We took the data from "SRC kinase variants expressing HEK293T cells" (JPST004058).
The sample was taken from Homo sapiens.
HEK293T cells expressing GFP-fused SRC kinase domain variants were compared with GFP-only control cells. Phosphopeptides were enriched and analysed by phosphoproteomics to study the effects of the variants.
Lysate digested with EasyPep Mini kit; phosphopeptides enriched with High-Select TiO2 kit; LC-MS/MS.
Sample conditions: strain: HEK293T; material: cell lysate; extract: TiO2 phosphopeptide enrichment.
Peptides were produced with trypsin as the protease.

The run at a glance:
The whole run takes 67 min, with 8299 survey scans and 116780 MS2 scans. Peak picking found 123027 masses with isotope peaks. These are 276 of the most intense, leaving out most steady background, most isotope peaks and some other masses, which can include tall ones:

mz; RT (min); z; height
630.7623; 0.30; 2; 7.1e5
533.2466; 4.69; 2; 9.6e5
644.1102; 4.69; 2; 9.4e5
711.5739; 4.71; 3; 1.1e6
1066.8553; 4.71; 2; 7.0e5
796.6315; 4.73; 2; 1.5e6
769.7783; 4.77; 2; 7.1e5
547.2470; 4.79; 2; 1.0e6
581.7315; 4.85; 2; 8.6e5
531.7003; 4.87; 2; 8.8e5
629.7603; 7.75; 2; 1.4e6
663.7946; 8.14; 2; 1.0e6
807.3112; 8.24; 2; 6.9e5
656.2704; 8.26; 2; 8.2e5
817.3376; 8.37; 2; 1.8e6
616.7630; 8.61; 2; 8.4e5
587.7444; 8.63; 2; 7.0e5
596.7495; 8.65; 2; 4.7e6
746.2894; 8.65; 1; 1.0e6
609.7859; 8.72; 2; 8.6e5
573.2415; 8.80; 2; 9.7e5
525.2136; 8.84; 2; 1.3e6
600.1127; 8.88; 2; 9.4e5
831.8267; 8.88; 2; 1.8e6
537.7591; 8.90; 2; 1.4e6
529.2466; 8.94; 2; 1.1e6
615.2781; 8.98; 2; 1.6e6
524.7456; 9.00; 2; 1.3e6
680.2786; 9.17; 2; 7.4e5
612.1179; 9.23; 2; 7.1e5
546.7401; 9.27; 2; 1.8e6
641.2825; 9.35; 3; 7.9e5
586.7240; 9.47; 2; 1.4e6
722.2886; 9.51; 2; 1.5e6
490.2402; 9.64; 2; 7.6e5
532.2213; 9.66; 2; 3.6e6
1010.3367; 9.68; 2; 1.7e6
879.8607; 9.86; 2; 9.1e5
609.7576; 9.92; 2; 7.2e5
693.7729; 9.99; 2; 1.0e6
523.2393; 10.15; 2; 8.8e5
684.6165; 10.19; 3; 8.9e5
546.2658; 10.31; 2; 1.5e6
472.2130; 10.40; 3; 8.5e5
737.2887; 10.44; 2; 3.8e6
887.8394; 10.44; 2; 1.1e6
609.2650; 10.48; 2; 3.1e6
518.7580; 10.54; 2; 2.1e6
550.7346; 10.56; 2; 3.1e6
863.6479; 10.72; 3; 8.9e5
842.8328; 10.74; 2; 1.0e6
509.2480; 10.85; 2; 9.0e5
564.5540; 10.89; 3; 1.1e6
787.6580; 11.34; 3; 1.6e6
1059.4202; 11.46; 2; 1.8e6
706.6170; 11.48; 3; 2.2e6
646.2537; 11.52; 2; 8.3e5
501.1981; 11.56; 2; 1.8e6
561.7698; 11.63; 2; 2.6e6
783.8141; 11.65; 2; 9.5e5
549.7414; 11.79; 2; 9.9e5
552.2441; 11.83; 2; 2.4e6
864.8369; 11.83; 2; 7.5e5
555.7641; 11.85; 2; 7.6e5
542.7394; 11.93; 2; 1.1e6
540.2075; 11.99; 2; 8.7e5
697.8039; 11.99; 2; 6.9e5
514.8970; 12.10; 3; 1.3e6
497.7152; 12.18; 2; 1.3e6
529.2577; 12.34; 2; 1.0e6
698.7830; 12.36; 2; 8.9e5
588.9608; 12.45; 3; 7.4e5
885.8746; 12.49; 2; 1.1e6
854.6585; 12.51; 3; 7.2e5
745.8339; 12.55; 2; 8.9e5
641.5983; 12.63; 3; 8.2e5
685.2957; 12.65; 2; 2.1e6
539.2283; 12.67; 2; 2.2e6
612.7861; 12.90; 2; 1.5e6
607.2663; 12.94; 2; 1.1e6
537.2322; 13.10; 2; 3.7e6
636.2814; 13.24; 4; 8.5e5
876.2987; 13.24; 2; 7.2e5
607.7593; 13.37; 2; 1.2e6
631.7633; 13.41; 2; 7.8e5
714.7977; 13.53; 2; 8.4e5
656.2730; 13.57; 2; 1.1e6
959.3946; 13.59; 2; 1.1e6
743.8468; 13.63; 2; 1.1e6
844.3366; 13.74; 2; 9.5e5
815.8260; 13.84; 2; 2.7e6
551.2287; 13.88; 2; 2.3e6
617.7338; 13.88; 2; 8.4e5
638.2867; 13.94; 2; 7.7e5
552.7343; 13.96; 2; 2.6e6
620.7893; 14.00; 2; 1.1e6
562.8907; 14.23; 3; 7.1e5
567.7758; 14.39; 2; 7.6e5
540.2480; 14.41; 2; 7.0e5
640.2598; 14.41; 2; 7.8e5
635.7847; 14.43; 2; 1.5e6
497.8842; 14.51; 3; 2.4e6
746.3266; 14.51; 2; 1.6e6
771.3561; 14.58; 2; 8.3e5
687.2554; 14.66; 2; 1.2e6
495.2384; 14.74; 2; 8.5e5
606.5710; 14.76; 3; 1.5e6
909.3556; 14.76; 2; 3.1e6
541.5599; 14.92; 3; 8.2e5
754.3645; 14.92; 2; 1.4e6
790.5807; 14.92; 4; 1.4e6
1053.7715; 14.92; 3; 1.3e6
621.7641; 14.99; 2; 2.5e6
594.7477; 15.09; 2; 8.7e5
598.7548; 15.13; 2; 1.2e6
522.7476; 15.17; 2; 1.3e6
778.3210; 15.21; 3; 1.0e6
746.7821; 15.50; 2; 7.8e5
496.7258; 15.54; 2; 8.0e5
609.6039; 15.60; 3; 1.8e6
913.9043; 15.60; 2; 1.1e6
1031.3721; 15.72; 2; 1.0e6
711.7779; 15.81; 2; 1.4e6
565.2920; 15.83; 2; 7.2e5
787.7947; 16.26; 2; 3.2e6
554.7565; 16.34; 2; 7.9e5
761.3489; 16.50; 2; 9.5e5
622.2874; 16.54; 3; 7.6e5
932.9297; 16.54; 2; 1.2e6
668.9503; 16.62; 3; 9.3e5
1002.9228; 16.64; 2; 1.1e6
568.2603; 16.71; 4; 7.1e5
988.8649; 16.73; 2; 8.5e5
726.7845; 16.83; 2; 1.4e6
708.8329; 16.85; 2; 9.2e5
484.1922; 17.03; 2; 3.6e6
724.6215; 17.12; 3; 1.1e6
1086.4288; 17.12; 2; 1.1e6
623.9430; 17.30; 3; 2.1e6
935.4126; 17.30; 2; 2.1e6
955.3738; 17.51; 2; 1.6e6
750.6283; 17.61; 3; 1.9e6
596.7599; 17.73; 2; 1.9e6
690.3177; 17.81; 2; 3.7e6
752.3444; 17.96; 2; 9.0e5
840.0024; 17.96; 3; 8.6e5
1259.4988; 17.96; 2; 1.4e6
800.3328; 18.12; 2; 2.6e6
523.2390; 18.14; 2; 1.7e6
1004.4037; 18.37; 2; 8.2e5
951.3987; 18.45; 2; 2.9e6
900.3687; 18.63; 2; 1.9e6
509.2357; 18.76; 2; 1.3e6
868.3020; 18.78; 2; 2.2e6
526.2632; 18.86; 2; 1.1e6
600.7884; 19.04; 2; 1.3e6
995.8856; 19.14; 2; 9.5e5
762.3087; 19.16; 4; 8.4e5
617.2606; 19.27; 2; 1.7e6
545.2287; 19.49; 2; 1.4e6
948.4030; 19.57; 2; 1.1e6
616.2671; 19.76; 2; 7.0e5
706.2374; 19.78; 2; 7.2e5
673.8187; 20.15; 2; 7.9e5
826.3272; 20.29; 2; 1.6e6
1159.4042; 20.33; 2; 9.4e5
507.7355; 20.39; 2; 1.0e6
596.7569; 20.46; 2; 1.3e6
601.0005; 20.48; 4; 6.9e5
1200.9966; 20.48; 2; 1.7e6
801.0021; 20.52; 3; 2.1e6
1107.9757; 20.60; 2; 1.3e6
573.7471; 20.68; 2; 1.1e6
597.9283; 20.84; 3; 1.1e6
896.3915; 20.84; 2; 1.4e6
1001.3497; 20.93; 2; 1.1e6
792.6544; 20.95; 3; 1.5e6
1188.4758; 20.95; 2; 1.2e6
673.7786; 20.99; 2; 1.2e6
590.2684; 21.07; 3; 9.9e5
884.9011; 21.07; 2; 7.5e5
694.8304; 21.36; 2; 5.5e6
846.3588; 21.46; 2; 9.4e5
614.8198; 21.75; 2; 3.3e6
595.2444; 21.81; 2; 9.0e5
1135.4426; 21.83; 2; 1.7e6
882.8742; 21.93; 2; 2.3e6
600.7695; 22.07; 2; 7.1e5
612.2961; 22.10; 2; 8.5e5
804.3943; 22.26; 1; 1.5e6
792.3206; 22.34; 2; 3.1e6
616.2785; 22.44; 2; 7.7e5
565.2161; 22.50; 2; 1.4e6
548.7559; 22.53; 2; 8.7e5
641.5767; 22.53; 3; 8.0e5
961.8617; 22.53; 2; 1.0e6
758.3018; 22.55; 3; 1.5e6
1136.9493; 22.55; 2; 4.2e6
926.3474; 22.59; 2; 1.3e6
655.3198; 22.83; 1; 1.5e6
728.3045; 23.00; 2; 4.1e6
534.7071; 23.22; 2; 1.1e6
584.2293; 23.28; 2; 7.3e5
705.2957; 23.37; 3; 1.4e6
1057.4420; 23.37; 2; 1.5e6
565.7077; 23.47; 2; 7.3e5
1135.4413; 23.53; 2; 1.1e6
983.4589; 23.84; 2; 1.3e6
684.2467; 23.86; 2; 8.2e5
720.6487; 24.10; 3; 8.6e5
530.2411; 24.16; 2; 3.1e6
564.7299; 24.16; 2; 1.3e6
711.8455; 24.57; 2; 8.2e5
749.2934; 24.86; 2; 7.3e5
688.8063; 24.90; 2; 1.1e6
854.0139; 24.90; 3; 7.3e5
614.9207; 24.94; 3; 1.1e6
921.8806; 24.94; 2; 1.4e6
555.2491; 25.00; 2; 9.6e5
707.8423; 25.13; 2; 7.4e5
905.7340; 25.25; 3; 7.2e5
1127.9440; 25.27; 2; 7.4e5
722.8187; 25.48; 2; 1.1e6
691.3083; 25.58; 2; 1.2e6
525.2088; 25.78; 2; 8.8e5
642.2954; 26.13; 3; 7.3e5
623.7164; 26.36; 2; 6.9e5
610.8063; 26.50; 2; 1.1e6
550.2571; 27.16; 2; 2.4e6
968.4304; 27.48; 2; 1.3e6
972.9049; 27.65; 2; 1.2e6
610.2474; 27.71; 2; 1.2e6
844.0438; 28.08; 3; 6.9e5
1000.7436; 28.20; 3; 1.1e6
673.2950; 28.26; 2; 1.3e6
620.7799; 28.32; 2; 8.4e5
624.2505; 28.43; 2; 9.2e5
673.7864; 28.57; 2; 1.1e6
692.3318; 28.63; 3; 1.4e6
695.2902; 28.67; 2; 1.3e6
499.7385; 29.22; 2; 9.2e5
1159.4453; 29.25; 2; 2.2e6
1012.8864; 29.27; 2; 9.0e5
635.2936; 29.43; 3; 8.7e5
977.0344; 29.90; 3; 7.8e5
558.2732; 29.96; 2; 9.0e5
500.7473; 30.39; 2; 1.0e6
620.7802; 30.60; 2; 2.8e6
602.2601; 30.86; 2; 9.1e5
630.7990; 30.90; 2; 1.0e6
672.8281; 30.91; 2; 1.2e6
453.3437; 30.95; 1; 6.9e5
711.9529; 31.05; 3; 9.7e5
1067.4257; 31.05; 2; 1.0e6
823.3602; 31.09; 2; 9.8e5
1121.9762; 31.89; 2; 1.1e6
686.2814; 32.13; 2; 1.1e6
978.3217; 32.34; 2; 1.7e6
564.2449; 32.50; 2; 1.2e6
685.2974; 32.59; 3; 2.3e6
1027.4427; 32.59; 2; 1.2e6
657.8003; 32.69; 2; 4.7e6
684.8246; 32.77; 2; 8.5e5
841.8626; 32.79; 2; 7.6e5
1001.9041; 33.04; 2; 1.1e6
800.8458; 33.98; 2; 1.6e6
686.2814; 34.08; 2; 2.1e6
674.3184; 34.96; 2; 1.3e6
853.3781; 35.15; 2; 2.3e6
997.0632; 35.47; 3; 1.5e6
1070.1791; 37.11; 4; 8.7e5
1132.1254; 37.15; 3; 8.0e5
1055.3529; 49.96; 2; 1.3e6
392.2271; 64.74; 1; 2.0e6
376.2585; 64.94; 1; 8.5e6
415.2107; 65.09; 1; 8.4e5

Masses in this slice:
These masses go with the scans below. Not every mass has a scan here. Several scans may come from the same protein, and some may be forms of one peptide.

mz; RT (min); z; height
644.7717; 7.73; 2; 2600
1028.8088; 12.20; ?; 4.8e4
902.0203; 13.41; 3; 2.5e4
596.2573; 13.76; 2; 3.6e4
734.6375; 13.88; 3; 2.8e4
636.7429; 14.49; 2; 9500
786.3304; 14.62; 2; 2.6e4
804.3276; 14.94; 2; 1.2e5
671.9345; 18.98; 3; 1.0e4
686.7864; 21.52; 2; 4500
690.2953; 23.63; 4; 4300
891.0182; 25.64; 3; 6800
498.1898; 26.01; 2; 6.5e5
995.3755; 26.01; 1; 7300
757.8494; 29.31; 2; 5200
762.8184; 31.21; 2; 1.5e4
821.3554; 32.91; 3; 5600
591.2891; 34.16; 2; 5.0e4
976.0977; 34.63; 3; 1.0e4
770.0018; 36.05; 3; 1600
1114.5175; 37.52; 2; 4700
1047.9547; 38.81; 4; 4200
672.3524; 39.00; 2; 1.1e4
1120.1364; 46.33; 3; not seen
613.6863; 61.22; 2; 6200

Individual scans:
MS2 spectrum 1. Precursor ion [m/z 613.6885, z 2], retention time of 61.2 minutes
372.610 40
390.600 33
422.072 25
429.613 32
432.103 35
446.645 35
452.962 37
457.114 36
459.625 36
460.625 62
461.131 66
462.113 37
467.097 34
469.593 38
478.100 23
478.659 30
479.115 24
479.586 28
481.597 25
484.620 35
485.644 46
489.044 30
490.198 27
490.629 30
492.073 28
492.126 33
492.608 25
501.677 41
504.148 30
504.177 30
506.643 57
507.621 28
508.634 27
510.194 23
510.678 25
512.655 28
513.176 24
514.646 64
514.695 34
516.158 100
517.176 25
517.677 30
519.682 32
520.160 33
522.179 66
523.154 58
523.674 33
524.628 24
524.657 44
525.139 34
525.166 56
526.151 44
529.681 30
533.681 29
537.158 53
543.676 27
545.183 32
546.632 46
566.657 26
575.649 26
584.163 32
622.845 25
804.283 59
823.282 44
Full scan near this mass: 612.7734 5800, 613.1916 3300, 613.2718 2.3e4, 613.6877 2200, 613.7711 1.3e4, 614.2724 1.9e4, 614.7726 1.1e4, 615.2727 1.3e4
Peptide: unassigned

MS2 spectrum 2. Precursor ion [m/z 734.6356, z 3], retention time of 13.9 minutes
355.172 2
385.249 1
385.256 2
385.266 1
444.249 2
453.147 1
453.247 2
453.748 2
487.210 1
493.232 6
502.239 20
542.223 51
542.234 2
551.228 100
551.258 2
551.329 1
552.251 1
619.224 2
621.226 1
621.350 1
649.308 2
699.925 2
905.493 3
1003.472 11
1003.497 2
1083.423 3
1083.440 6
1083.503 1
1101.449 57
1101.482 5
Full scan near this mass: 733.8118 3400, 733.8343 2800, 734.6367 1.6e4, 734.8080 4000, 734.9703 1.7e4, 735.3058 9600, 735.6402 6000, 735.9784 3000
Peptide: unassigned

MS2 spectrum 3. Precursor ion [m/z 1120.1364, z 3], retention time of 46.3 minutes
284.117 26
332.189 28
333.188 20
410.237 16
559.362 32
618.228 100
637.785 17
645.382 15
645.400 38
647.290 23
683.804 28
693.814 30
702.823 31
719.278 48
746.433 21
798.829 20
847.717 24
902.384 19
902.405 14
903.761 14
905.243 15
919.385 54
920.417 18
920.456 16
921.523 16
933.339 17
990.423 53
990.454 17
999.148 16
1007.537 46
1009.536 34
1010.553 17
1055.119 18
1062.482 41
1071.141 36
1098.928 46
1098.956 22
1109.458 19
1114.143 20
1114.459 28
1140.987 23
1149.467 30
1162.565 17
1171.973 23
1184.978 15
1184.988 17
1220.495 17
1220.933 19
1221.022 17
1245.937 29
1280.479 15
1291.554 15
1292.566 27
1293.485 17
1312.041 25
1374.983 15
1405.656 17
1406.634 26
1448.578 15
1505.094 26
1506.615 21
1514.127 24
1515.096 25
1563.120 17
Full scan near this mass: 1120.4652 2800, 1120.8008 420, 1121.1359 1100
Peptide: FAGY[+79.9663]VTSIAATELEDDDDDY[+79.9663]SSSTSLLGQK
Match confidence: 0.90
Assignments:
332.189: y3
618.228: b5
645.400: y6
719.278: b6
746.433: y7
919.385: b8
990.423: b9
1007.537: y10
1098.928: y19++
1114.143: prec-H2O+++
1114.459: prec-NH3+++
1149.467: y20++
1184.978: y21++
1220.495: y22++
1291.554: b12
1312.041: y24-NH3++

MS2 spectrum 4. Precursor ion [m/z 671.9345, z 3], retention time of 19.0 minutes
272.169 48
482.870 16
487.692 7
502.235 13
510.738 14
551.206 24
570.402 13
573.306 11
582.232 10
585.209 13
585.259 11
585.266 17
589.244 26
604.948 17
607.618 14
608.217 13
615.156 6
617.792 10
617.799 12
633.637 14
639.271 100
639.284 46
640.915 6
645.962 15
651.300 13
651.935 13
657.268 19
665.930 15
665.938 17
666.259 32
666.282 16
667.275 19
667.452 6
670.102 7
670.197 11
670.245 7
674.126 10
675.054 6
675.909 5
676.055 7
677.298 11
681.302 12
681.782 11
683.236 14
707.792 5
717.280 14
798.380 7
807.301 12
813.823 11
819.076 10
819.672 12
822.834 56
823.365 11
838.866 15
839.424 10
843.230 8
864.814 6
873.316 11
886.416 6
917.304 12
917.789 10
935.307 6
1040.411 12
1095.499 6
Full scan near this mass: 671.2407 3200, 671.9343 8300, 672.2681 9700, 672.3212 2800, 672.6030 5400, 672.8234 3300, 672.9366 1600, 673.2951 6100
Peptide: TERDT[+79.9663]PGHGSGWAET[+79.9663]PR
Match confidence: 0.75
Also possible: TERDT[+79.9663]PGHGS[+79.9663]GWAETPR - 0.05; T[+79.9663]ERDTPGHGSGWAET[+79.9663]PR - 0.05
The peaks do not settle the modification site.
Assignments, taking the likeliest candidate:
272.169: y2
487.692: b8++
502.235: b4
510.738: b10-H3PO4++
551.206: b10-NH3++
582.232: y4
585.259: b5-H3PO4
589.244: y10++
639.271: prec-H3PO4+++
657.268: y12-H2O++
665.930: prec-H2O+++
666.259: prec-NH3+++
666.282: y12++
683.236: b5
707.792: b13-H2O++
798.380: y7-H3PO4
822.834: b15-H3PO4++
1040.411: y9

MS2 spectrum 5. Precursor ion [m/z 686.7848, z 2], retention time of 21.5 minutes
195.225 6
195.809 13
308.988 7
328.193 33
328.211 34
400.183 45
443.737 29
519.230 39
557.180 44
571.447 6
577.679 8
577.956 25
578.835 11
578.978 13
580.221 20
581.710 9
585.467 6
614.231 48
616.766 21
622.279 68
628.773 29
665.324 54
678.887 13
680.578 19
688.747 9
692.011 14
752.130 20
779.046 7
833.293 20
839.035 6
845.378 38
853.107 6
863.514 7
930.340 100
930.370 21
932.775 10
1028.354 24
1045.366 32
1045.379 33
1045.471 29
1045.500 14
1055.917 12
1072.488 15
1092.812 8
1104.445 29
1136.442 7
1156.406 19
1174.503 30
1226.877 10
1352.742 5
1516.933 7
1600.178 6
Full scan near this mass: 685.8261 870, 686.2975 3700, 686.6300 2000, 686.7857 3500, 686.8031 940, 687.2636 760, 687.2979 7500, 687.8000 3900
Peptide: AKQDPSY[+79.9663]Y[+79.9663]LK
Match confidence: 0.85
Assignments:
328.193: b3
557.180: b8++
833.293: y5
930.340: y6
1028.354: y7-NH3
1045.366: y7
1156.406: y8-NH3

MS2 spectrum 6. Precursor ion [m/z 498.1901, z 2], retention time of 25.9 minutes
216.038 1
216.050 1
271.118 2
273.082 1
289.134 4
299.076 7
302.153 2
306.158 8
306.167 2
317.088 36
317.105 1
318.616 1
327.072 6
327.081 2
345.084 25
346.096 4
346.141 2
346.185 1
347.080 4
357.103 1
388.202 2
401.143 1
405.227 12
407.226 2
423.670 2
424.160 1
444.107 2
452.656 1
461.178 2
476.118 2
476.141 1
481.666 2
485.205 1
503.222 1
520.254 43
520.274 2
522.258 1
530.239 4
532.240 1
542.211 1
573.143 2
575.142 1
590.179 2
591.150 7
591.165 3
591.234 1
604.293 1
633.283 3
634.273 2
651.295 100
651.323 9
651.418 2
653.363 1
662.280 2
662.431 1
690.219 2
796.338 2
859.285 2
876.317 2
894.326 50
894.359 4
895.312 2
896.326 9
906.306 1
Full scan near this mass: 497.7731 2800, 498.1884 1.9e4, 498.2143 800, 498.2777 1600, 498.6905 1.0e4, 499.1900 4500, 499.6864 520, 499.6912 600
Peptide: TY[+79.9663]MDVMR
Match confidence: 0.99
Assignments:
289.134: y2-NH3
306.158: y2
317.088: a2
327.072: b2-H2O
345.084: b2
346.141: int. MDV
388.202: y3-NH3
405.227: y3
503.222: y4-NH3
520.254: y4
573.143: b4-H2O
591.150: b4
633.283: y5-H2O
634.273: y5-NH3
651.295: y5
690.219: b5
876.317: y6-H2O
894.326: y6

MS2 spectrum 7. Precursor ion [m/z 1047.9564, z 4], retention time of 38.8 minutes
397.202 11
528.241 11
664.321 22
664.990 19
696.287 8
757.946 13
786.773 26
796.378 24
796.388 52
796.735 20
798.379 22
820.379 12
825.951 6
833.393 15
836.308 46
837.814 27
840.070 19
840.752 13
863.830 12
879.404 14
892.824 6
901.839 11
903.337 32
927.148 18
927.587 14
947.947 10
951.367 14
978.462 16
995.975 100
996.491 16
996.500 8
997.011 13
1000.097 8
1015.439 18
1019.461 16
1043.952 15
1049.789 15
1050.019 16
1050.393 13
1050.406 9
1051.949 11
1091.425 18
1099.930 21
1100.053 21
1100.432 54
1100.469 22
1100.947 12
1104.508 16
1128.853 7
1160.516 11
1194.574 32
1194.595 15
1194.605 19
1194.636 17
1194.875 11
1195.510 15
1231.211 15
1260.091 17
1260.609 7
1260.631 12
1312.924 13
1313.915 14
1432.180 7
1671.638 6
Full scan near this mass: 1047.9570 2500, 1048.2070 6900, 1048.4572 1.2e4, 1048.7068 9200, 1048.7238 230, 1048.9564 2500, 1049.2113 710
Peptide: HDSS[+79.9663]APDPAPDSADEVMPEAVPEVASEPGLESASHPNVDR
Match confidence: 0.35
Also possible: HDS[+79.9663]SAPDPAPDSADEVMPEAVPEVASEPGLESASHPNVDR - 0.20
The peaks do not settle the modification site.
Assignments, taking the likeliest candidate:
664.321: y19+++
786.773: b15++
796.388: y23+++
833.393: y16++
836.308: b16++
840.070: y24+++
892.824: b17-H2O++
901.839: b17++
995.975: y19++
1050.393: b20++
1099.930: b21++
1100.432: b21++ iso1
1312.924: y38+++
1671.638: b16

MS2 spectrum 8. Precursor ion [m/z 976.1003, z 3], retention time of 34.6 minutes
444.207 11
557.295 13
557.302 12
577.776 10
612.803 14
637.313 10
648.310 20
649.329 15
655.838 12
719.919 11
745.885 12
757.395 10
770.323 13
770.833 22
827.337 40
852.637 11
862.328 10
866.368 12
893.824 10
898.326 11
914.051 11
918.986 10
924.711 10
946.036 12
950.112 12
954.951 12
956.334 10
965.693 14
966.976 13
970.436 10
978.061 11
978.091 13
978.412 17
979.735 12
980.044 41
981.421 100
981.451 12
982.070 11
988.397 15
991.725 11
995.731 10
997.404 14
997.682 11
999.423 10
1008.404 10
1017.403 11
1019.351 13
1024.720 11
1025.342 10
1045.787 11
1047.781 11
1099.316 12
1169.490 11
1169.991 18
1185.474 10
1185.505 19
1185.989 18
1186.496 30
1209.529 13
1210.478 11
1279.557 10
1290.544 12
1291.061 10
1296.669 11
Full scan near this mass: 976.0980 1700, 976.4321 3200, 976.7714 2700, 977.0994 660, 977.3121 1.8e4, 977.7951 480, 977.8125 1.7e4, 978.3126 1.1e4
Peptide: APEAAAAEREEVAY[+79.9663]DPEDETILEEAK
Match confidence: 0.60
Assignments:
612.803: b12++
637.313: y11++
648.310: b13++
827.337: b15++
970.436: prec-NH3+++
1169.490: b21++
1169.991: b21++ iso1
1279.557: y22++
1290.544: b23++

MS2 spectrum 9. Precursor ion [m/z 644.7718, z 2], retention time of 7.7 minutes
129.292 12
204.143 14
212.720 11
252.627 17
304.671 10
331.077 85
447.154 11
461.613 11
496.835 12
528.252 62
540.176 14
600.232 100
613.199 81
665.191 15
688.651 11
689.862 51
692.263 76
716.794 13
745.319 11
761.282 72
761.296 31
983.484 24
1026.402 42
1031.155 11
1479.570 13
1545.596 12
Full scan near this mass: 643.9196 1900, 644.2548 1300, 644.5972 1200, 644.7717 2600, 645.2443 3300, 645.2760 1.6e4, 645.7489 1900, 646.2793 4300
Peptide: VYHQQY[+79.9663]QDK
Match confidence: 0.90
Assignments:
528.252: b4
761.282: y5
1026.402: y7

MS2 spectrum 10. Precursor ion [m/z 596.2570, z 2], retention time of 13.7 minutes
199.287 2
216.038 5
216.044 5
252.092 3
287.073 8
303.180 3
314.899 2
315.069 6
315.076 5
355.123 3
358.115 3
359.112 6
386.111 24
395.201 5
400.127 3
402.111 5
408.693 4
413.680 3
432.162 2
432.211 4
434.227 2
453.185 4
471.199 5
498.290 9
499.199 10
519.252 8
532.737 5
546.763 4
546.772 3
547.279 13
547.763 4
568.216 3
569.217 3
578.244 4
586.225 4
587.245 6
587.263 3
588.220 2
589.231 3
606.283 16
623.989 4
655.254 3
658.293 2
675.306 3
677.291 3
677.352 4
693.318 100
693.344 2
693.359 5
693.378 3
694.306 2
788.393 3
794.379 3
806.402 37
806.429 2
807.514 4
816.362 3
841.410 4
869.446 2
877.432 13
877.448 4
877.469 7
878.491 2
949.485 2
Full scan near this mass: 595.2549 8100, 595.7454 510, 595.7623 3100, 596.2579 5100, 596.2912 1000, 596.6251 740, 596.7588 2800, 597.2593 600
Peptide: Y[+79.9663]AAISSSEQR
Match confidence: 0.99
Assignments:
216.044: a1
303.180: y2
315.076: b2
358.115: a3
386.111: b3
471.199: a4
499.199: b4
519.252: y4
568.216: b5-H2O
586.225: b5
587.245: prec-H2O++
606.283: y5
655.254: b6-H2O
675.306: y6-H2O
693.318: y6
788.393: y7-H2O
806.402: y7
877.432: y8

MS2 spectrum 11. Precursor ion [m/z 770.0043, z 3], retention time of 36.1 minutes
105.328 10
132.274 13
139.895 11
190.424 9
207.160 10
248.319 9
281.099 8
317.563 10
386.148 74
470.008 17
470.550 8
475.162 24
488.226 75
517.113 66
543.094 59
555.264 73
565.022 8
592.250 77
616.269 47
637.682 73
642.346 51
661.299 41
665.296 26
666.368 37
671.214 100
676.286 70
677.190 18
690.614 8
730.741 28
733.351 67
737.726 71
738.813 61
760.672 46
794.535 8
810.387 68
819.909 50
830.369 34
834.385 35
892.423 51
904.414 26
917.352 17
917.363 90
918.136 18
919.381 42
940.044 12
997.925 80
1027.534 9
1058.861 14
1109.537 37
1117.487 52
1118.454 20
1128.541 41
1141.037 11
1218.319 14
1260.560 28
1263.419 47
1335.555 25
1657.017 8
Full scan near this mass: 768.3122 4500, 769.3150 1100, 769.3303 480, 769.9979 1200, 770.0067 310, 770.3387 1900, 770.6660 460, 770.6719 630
Peptide: YTPSGQAGAAASESLFVSNHAY[+79.9663]
Match confidence: 0.60
Assignments:
616.269: b6-H2O
671.214: y5
904.414: b10
917.352: y7
1117.487: y9
1260.560: b14-H2O

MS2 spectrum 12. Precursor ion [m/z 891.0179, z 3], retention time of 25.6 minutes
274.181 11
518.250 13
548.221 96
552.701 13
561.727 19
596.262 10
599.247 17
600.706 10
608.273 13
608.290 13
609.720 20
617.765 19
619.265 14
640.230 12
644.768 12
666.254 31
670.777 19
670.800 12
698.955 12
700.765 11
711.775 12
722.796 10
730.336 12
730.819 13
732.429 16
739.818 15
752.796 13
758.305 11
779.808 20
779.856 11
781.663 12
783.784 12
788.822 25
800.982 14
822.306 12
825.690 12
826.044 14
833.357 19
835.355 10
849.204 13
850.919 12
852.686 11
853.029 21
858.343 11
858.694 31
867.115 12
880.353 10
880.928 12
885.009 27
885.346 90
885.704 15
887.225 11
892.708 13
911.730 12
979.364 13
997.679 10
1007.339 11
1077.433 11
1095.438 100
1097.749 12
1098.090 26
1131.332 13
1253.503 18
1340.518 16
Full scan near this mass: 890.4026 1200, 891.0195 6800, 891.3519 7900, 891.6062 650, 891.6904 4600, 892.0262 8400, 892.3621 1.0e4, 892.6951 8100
Peptide: SRSLS[+79.9663]NS[+79.9663]NPDISGTPTS[+79.9663]PDDEVR
Match confidence: 0.15
Also possible: SRS[+79.9663]LSNS[+79.9663]NPDISGTPTS[+79.9663]PDDEVR - 0.15; S[+79.9663]RSLSNS[+79.9663]NPDISGTPTS[+79.9663]PDDEVR - 0.10; S[+79.9663]RSLS[+79.9663]NSNPDISGTPTS[+79.9663]PDDEVR - 0.10
The peaks do not settle the modification site.
Assignments, taking the likeliest candidate:
518.250: y4
548.221: y9++
600.706: b10-H2O++
609.720: b10++
666.254: b11++
670.777: y12++
700.765: b12-H2O++
730.336: y6
739.818: b14-H3PO4++
779.808: b14-H2O++
833.357: y15++
858.343: prec-H3PO4+++
885.009: prec-H2O+++
885.346: prec-NH3+++
1077.433: y9-H2O
1095.438: y9
1253.503: y11
1340.518: y12

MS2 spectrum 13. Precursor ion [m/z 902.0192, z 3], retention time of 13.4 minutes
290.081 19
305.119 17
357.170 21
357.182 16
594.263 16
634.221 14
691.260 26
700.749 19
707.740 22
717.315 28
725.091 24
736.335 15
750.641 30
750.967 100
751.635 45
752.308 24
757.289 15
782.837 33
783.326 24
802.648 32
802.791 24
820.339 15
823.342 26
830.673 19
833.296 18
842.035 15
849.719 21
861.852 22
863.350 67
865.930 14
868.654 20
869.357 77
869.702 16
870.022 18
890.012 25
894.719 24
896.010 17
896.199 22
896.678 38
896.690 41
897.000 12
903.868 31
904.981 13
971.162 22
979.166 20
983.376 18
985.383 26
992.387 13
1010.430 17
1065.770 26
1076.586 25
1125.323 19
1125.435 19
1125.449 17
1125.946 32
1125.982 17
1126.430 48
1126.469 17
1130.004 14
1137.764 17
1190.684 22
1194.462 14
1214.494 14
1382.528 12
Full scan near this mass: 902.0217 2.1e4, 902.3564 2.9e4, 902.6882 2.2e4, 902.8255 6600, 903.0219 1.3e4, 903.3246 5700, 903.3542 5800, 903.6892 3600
Peptide: LSSS[+79.9663]PPSGSGGGGGASSSSHC[+57.0215]SGESQC[+57.0215]R
Match confidence: 0.35
Also possible: LS[+79.9663]SSPPSGSGGGGGASSSSHC[+57.0215]SGESQC[+57.0215]R - 0.10; LSS[+79.9663]SPPSGSGGGGGASSSSHC[+57.0215]SGESQC[+57.0215]R - 0.10
The peaks do not settle the modification site.
Assignments, taking the likeliest candidate:
357.182: b4-H3PO4
691.260: y12++
823.342: y7
869.357: prec-H3PO4+++
896.010: prec-H2O+++
983.376: y8
1125.449: y24++
1125.946: y24++ iso1

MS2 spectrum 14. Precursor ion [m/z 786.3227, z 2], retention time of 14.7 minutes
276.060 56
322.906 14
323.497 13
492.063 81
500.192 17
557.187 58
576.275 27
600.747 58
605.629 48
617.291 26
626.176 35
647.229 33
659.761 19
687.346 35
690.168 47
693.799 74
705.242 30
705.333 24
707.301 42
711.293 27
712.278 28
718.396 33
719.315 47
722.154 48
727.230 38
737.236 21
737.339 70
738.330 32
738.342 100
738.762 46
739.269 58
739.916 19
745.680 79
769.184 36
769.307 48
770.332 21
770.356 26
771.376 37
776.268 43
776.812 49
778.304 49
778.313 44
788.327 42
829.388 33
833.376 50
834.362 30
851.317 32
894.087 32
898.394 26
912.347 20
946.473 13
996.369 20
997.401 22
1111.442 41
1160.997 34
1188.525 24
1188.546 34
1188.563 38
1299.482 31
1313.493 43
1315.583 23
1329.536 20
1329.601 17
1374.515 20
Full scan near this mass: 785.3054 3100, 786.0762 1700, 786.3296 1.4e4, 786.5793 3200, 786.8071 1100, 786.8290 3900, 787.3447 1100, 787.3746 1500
Peptide: ASQGS[+79.9663]DLEQNEASR
Match confidence: 0.70
Also possible: AS[+79.9663]QGSDLEQNEASR - 0.20
The peaks do not settle the modification site.
Assignments, taking the likeliest candidate:
576.275: y5
737.339: prec-H3PO4++
739.269: b7
770.332: b8-H3PO4
833.376: y7
898.394: b9-H3PO4
996.369: b9
1315.583: y12-H3PO4

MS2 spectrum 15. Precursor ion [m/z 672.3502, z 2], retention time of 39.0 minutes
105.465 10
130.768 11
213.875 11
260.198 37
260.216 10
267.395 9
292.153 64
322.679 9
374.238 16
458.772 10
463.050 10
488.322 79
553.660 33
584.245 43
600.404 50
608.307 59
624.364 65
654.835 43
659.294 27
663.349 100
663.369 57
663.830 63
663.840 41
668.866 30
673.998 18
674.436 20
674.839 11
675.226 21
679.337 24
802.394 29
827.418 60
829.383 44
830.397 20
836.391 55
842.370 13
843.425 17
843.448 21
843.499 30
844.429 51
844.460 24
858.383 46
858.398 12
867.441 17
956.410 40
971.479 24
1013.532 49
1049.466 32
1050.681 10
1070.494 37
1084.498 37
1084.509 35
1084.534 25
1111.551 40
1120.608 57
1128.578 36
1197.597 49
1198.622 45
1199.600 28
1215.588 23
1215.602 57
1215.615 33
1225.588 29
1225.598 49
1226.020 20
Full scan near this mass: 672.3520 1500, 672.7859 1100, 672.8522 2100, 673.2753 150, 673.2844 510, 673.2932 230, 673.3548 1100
Peptide: KSDGIY[+79.9663]IINLK
Match confidence: 0.99
Assignments:
260.198: y2
374.238: y3
600.404: y5
608.307: y10++
663.349: prec-H2O++
663.840: prec-NH3++
843.448: y6
1013.532: y8
1084.509: b9
1111.551: y9-NH3
1128.578: y9
1197.597: b10
1215.602: y10

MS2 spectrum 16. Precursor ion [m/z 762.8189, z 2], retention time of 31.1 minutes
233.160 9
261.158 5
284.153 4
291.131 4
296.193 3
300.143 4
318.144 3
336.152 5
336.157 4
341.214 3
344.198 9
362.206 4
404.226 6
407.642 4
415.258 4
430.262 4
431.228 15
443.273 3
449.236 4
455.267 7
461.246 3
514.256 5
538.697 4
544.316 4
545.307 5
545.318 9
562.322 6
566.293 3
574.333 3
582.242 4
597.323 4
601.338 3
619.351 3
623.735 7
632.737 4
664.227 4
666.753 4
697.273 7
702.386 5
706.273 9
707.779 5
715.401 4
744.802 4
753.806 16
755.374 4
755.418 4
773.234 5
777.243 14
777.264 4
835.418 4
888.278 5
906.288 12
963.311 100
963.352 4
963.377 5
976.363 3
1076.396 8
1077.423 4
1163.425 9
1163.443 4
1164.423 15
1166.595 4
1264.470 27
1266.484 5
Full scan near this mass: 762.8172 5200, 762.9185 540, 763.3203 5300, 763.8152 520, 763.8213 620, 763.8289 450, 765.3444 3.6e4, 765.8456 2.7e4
Peptide: IFTSIGEDY[+79.9663]DER
Match confidence: 0.99
Assignments:
233.160: a2
261.158: b2
318.144: int. FTS-H2O
336.157: int. FTS
344.198: b3-H2O
362.206: b3
431.228: b4-H2O
449.236: b4
538.697: y8++
544.316: b5-H2O
562.322: b5
601.338: b6-H2O
619.351: b6
623.735: y10-H2O++
632.737: y10++
697.273: y11-H2O++
706.273: y11++
753.806: prec-H2O++
777.243: y5
888.278: y6-H2O
906.288: y6
963.311: y7
1076.396: y8
1163.425: y9
1264.470: y10

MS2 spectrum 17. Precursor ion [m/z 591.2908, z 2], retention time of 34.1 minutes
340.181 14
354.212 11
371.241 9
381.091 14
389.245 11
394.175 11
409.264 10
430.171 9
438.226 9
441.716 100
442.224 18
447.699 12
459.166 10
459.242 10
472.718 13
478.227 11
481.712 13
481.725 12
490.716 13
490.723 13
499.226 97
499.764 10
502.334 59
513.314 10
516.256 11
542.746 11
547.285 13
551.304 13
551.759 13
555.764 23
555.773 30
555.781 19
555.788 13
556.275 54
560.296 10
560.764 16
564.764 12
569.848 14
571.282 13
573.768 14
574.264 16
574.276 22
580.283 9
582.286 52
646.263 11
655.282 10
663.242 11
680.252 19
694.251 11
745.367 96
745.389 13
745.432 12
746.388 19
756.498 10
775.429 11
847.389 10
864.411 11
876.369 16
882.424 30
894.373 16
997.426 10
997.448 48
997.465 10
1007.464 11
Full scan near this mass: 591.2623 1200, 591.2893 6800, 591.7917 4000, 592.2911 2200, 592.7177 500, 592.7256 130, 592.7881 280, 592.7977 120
Peptide: ALDHY[+79.9663]LTLR
Match confidence: 0.99
Assignments:
371.241: y3-H2O
389.245: y3
441.716: y6++
447.699: b7++
490.716: y7-NH3++
499.226: y7++
502.334: y4
555.773: y8++
582.286: prec-H2O++
680.252: b5
745.367: y5
864.411: y6-H2O
876.369: b7-H2O
882.424: y6
894.373: b7
997.448: y7
1007.464: b8

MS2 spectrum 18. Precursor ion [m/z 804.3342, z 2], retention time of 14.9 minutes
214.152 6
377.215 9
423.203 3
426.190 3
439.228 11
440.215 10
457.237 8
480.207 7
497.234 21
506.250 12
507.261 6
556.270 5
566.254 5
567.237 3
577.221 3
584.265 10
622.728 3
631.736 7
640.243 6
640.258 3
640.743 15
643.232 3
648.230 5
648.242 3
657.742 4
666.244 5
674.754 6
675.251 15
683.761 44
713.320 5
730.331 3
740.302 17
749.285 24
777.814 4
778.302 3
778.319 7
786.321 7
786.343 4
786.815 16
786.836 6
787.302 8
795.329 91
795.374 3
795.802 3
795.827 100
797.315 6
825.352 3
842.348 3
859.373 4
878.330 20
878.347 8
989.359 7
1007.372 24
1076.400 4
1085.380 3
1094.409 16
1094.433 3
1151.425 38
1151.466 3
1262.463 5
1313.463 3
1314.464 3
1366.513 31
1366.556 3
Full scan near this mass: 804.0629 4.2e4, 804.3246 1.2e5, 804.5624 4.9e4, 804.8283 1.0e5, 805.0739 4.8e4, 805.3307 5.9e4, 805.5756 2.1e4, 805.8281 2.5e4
Peptide: QLSQGSEEY[+79.9663]ETTR
Match confidence: 0.99
Assignments:
214.152: a2
377.215: y3
439.228: b4-H2O
440.215: b4-NH3
457.237: b4
497.234: b5-NH3
506.250: y4
584.265: b6-NH3
631.736: y10-NH3++
640.243: y10++
674.754: y11-H2O++
675.251: y11-NH3++
683.761: y11++
713.320: b7-NH3
730.331: b7
740.302: y12++
749.285: y5
795.329: prec-H2O++
795.827: prec-NH3++
842.348: b8-NH3
859.373: b8
878.330: y6
989.359: y7-H2O
1007.372: y7
1076.400: y8-H2O
1085.380: b9-NH3
1094.409: y8
1151.425: y9
1262.463: y10-NH3
1314.464: b11-H2O
1366.513: y11

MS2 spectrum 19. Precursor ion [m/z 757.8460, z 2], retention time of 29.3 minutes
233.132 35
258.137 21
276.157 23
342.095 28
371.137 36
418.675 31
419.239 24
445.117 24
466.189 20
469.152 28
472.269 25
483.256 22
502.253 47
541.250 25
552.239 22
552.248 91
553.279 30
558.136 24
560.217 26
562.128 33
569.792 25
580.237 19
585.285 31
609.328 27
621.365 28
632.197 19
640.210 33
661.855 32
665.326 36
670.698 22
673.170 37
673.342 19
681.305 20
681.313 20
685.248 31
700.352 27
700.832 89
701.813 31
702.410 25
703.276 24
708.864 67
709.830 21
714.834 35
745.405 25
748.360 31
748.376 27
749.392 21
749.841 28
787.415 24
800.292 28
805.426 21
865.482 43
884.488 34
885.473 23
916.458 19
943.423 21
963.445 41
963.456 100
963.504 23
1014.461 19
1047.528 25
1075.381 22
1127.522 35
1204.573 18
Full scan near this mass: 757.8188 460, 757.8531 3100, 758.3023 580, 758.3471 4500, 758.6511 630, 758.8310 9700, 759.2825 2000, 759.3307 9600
Peptide: PYQYPALT[+79.9663]PEQK
Match confidence: 0.60
Assignments:
233.132: a2
483.256: y4-H2O
552.248: b4
708.864: prec-H3PO4++
865.482: y8-H3PO4
916.458: b8-H3PO4
963.456: y8

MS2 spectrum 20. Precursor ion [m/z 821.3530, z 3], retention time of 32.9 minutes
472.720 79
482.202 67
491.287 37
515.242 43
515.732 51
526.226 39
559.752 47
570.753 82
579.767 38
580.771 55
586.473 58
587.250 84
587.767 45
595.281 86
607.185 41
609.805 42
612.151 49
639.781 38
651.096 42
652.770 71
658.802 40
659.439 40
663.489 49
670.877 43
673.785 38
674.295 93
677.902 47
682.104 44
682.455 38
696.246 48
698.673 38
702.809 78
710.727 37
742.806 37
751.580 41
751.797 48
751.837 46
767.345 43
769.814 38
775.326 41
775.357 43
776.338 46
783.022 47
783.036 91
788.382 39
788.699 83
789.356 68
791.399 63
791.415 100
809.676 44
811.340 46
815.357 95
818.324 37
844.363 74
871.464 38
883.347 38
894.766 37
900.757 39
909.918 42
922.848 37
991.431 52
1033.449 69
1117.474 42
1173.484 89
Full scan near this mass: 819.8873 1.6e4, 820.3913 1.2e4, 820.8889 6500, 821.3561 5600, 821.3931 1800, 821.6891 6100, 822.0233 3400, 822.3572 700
Peptide: SRWDETPASQMGGST[+79.9663]PVLT[+79.9663]PGK
Match confidence: 0.50
Also possible: SRWDETPASQMGGS[+79.9663]TPVLT[+79.9663]PGK - 0.30
The peaks do not settle the modification site.
Assignments, taking the likeliest candidate:
482.202: y4
515.732: b9++
570.753: b10-H2O++
579.767: b10++
587.250: y11++
595.281: y5
652.770: y12++
673.785: b12++
674.295: b5
751.797: y14-NH3++
775.326: b6
788.699: prec-H3PO4+++
791.399: y7
815.357: prec-H2O+++
844.363: y16++
1173.484: y11

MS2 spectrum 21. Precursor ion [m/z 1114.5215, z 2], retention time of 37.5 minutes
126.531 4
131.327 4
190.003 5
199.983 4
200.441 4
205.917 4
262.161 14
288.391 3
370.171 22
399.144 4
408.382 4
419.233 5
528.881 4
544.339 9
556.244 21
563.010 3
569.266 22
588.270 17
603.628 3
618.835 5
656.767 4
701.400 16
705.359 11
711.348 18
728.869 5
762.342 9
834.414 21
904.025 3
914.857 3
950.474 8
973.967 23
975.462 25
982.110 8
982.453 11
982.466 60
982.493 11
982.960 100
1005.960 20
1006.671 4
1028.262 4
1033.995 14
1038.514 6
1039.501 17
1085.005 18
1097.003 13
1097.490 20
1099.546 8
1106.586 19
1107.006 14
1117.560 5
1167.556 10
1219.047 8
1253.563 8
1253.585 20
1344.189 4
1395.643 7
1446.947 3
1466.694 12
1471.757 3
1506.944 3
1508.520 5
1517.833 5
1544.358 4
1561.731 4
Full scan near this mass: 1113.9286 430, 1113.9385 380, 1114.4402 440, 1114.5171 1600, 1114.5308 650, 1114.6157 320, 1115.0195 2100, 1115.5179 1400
Peptide: YTPSGQAGAAASESLFVSNHAY
Match confidence: 0.60
Assignments:
762.342: b8
950.474: y8
975.462: b11
982.466: y20++
982.960: y20++ iso1
1253.585: y11
1395.643: y13
1466.694: y14

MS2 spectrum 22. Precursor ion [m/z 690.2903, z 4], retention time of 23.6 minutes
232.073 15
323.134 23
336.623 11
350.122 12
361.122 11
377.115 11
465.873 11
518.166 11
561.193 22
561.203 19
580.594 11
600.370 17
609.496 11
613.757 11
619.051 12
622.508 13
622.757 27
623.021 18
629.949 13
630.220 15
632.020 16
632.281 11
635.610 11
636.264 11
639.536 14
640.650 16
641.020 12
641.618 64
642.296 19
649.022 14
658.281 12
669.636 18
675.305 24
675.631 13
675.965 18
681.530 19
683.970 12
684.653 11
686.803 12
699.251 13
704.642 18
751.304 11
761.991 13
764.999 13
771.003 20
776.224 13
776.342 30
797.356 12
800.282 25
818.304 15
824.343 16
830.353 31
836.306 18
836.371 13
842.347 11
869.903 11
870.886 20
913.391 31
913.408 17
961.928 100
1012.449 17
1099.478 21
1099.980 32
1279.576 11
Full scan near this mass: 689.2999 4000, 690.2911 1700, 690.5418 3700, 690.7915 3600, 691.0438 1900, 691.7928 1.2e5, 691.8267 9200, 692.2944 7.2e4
Peptide: EAAC[+57.0215]ESSTPSWASDHNY[+79.9663]NAVKPEK
Match confidence: 0.90
Assignments:
377.115: int. C[+57.0215]ES
561.193: b5
600.370: y5
622.508: y21++++
622.757: y21++++ iso1
630.220: b6-H2O
641.618: y16+++
675.305: y17+++
776.342: y20+++
818.304: b8-H2O
836.306: b8
913.391: y15++
961.928: y16++
1012.449: y17++
1099.478: y19++
1099.980: y19++ iso1
1279.576: y10

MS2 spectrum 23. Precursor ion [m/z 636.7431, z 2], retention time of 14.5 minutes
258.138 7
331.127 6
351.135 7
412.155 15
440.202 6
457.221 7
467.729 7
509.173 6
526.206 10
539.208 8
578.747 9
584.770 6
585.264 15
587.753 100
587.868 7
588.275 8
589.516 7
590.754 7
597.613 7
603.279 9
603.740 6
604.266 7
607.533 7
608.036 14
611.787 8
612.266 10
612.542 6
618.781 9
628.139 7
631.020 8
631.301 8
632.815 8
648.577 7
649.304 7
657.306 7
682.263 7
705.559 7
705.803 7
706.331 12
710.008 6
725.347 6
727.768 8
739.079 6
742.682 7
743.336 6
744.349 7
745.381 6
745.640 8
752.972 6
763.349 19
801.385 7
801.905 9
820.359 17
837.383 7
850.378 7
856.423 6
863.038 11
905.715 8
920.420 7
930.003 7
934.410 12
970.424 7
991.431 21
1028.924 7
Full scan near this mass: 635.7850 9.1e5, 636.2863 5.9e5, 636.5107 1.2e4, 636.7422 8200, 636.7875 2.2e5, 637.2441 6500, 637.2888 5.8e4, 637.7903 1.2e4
Peptide: S[+79.9663]GGGGGGGGSSWGGR
Match confidence: 0.90
Assignments:
412.155: b7-H3PO4
526.206: b9-H3PO4
587.753: prec-H3PO4++
631.301: y6-H2O
649.304: y6
706.331: y7
763.349: y8
820.359: y9
934.410: y11
991.431: y12

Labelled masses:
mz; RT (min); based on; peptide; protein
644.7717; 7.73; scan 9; VYHQQY[+79.9663]QDK; PIK3R2
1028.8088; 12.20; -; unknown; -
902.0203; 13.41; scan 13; LSSS[+79.9663]PPSGSGGGGGASSSSHC[+57.0215]SGESQC[+57.0215]R (only a guess); AMMECR1, if the peptide is right
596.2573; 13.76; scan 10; Y[+79.9663]AAISSSEQR; ELL
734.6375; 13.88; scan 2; unknown; -
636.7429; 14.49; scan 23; S[+79.9663]GGGGGGGGSSWGGR; HNRNPA0
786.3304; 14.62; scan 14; ASQGS[+79.9663]DLEQNEASR (site uncertain); SECISBP2
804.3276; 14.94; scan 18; QLSQGSEEY[+79.9663]ETTR; ELL
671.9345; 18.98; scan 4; TERDT[+79.9663]PGHGSGWAET[+79.9663]PR (site uncertain); SF3B1
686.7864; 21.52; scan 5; AKQDPSY[+79.9663]Y[+79.9663]LK; PPIL2
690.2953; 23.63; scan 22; EAAC[+57.0215]ESSTPSWASDHNY[+79.9663]NAVKPEK; DIDO1
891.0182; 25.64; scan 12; SRSLS[+79.9663]NS[+79.9663]NPDISGTPTS[+79.9663]PDDEVR (only a guess); DOCK7, if the peptide is right
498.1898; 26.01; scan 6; TY[+79.9663]MDVMR; SF3B1
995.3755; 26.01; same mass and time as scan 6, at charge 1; TY[+79.9663]MDVMR; SF3B1
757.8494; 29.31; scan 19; PYQYPALT[+79.9663]PEQK (uncertain); ALDOA, if the peptide is right
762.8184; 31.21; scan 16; IFTSIGEDY[+79.9663]DER; PHB1
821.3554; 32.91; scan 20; SRWDETPASQMGGST[+79.9663]PVLT[+79.9663]PGK (uncertain); SF3B1, if the peptide is right
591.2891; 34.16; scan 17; ALDHY[+79.9663]LTLR; SCNM1
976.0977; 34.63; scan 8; APEAAAAEREEVAY[+79.9663]DPEDETILEEAK (uncertain); DIDO1, if the peptide is right
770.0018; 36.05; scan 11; YTPSGQAGAAASESLFVSNHAY[+79.9663] (uncertain); ALDOA, if the peptide is right
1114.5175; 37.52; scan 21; YTPSGQAGAAASESLFVSNHAY (uncertain); ALDOA, if the peptide is right
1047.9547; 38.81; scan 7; HDSS[+79.9663]APDPAPDSADEVMPEAVPEVASEPGLESASHPNVDR (only a guess); DIDO1, if the peptide is right
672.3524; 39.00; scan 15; KSDGIY[+79.9663]IINLK; RPSA2 (or a close relative)
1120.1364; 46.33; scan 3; FAGY[+79.9663]VTSIAATELEDDDDDY[+79.9663]SSSTSLLGQK; SF3B1
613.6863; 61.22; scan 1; unknown; -

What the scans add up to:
- Scans 3, 4 and 6: 3 peptides of Splicing factor 3B subunit 1 (SF3B1, O75533). These scans cover residues 51-80, 151-157 and 299-315 of its 1304 residues. Scan 20 may belong here too.
- Scans 10 and 18: 2 peptides of RNA polymerase II elongation factor ELL (ELL, P55199). These scans cover residues 513-522 and 559-571 of its 621 residues.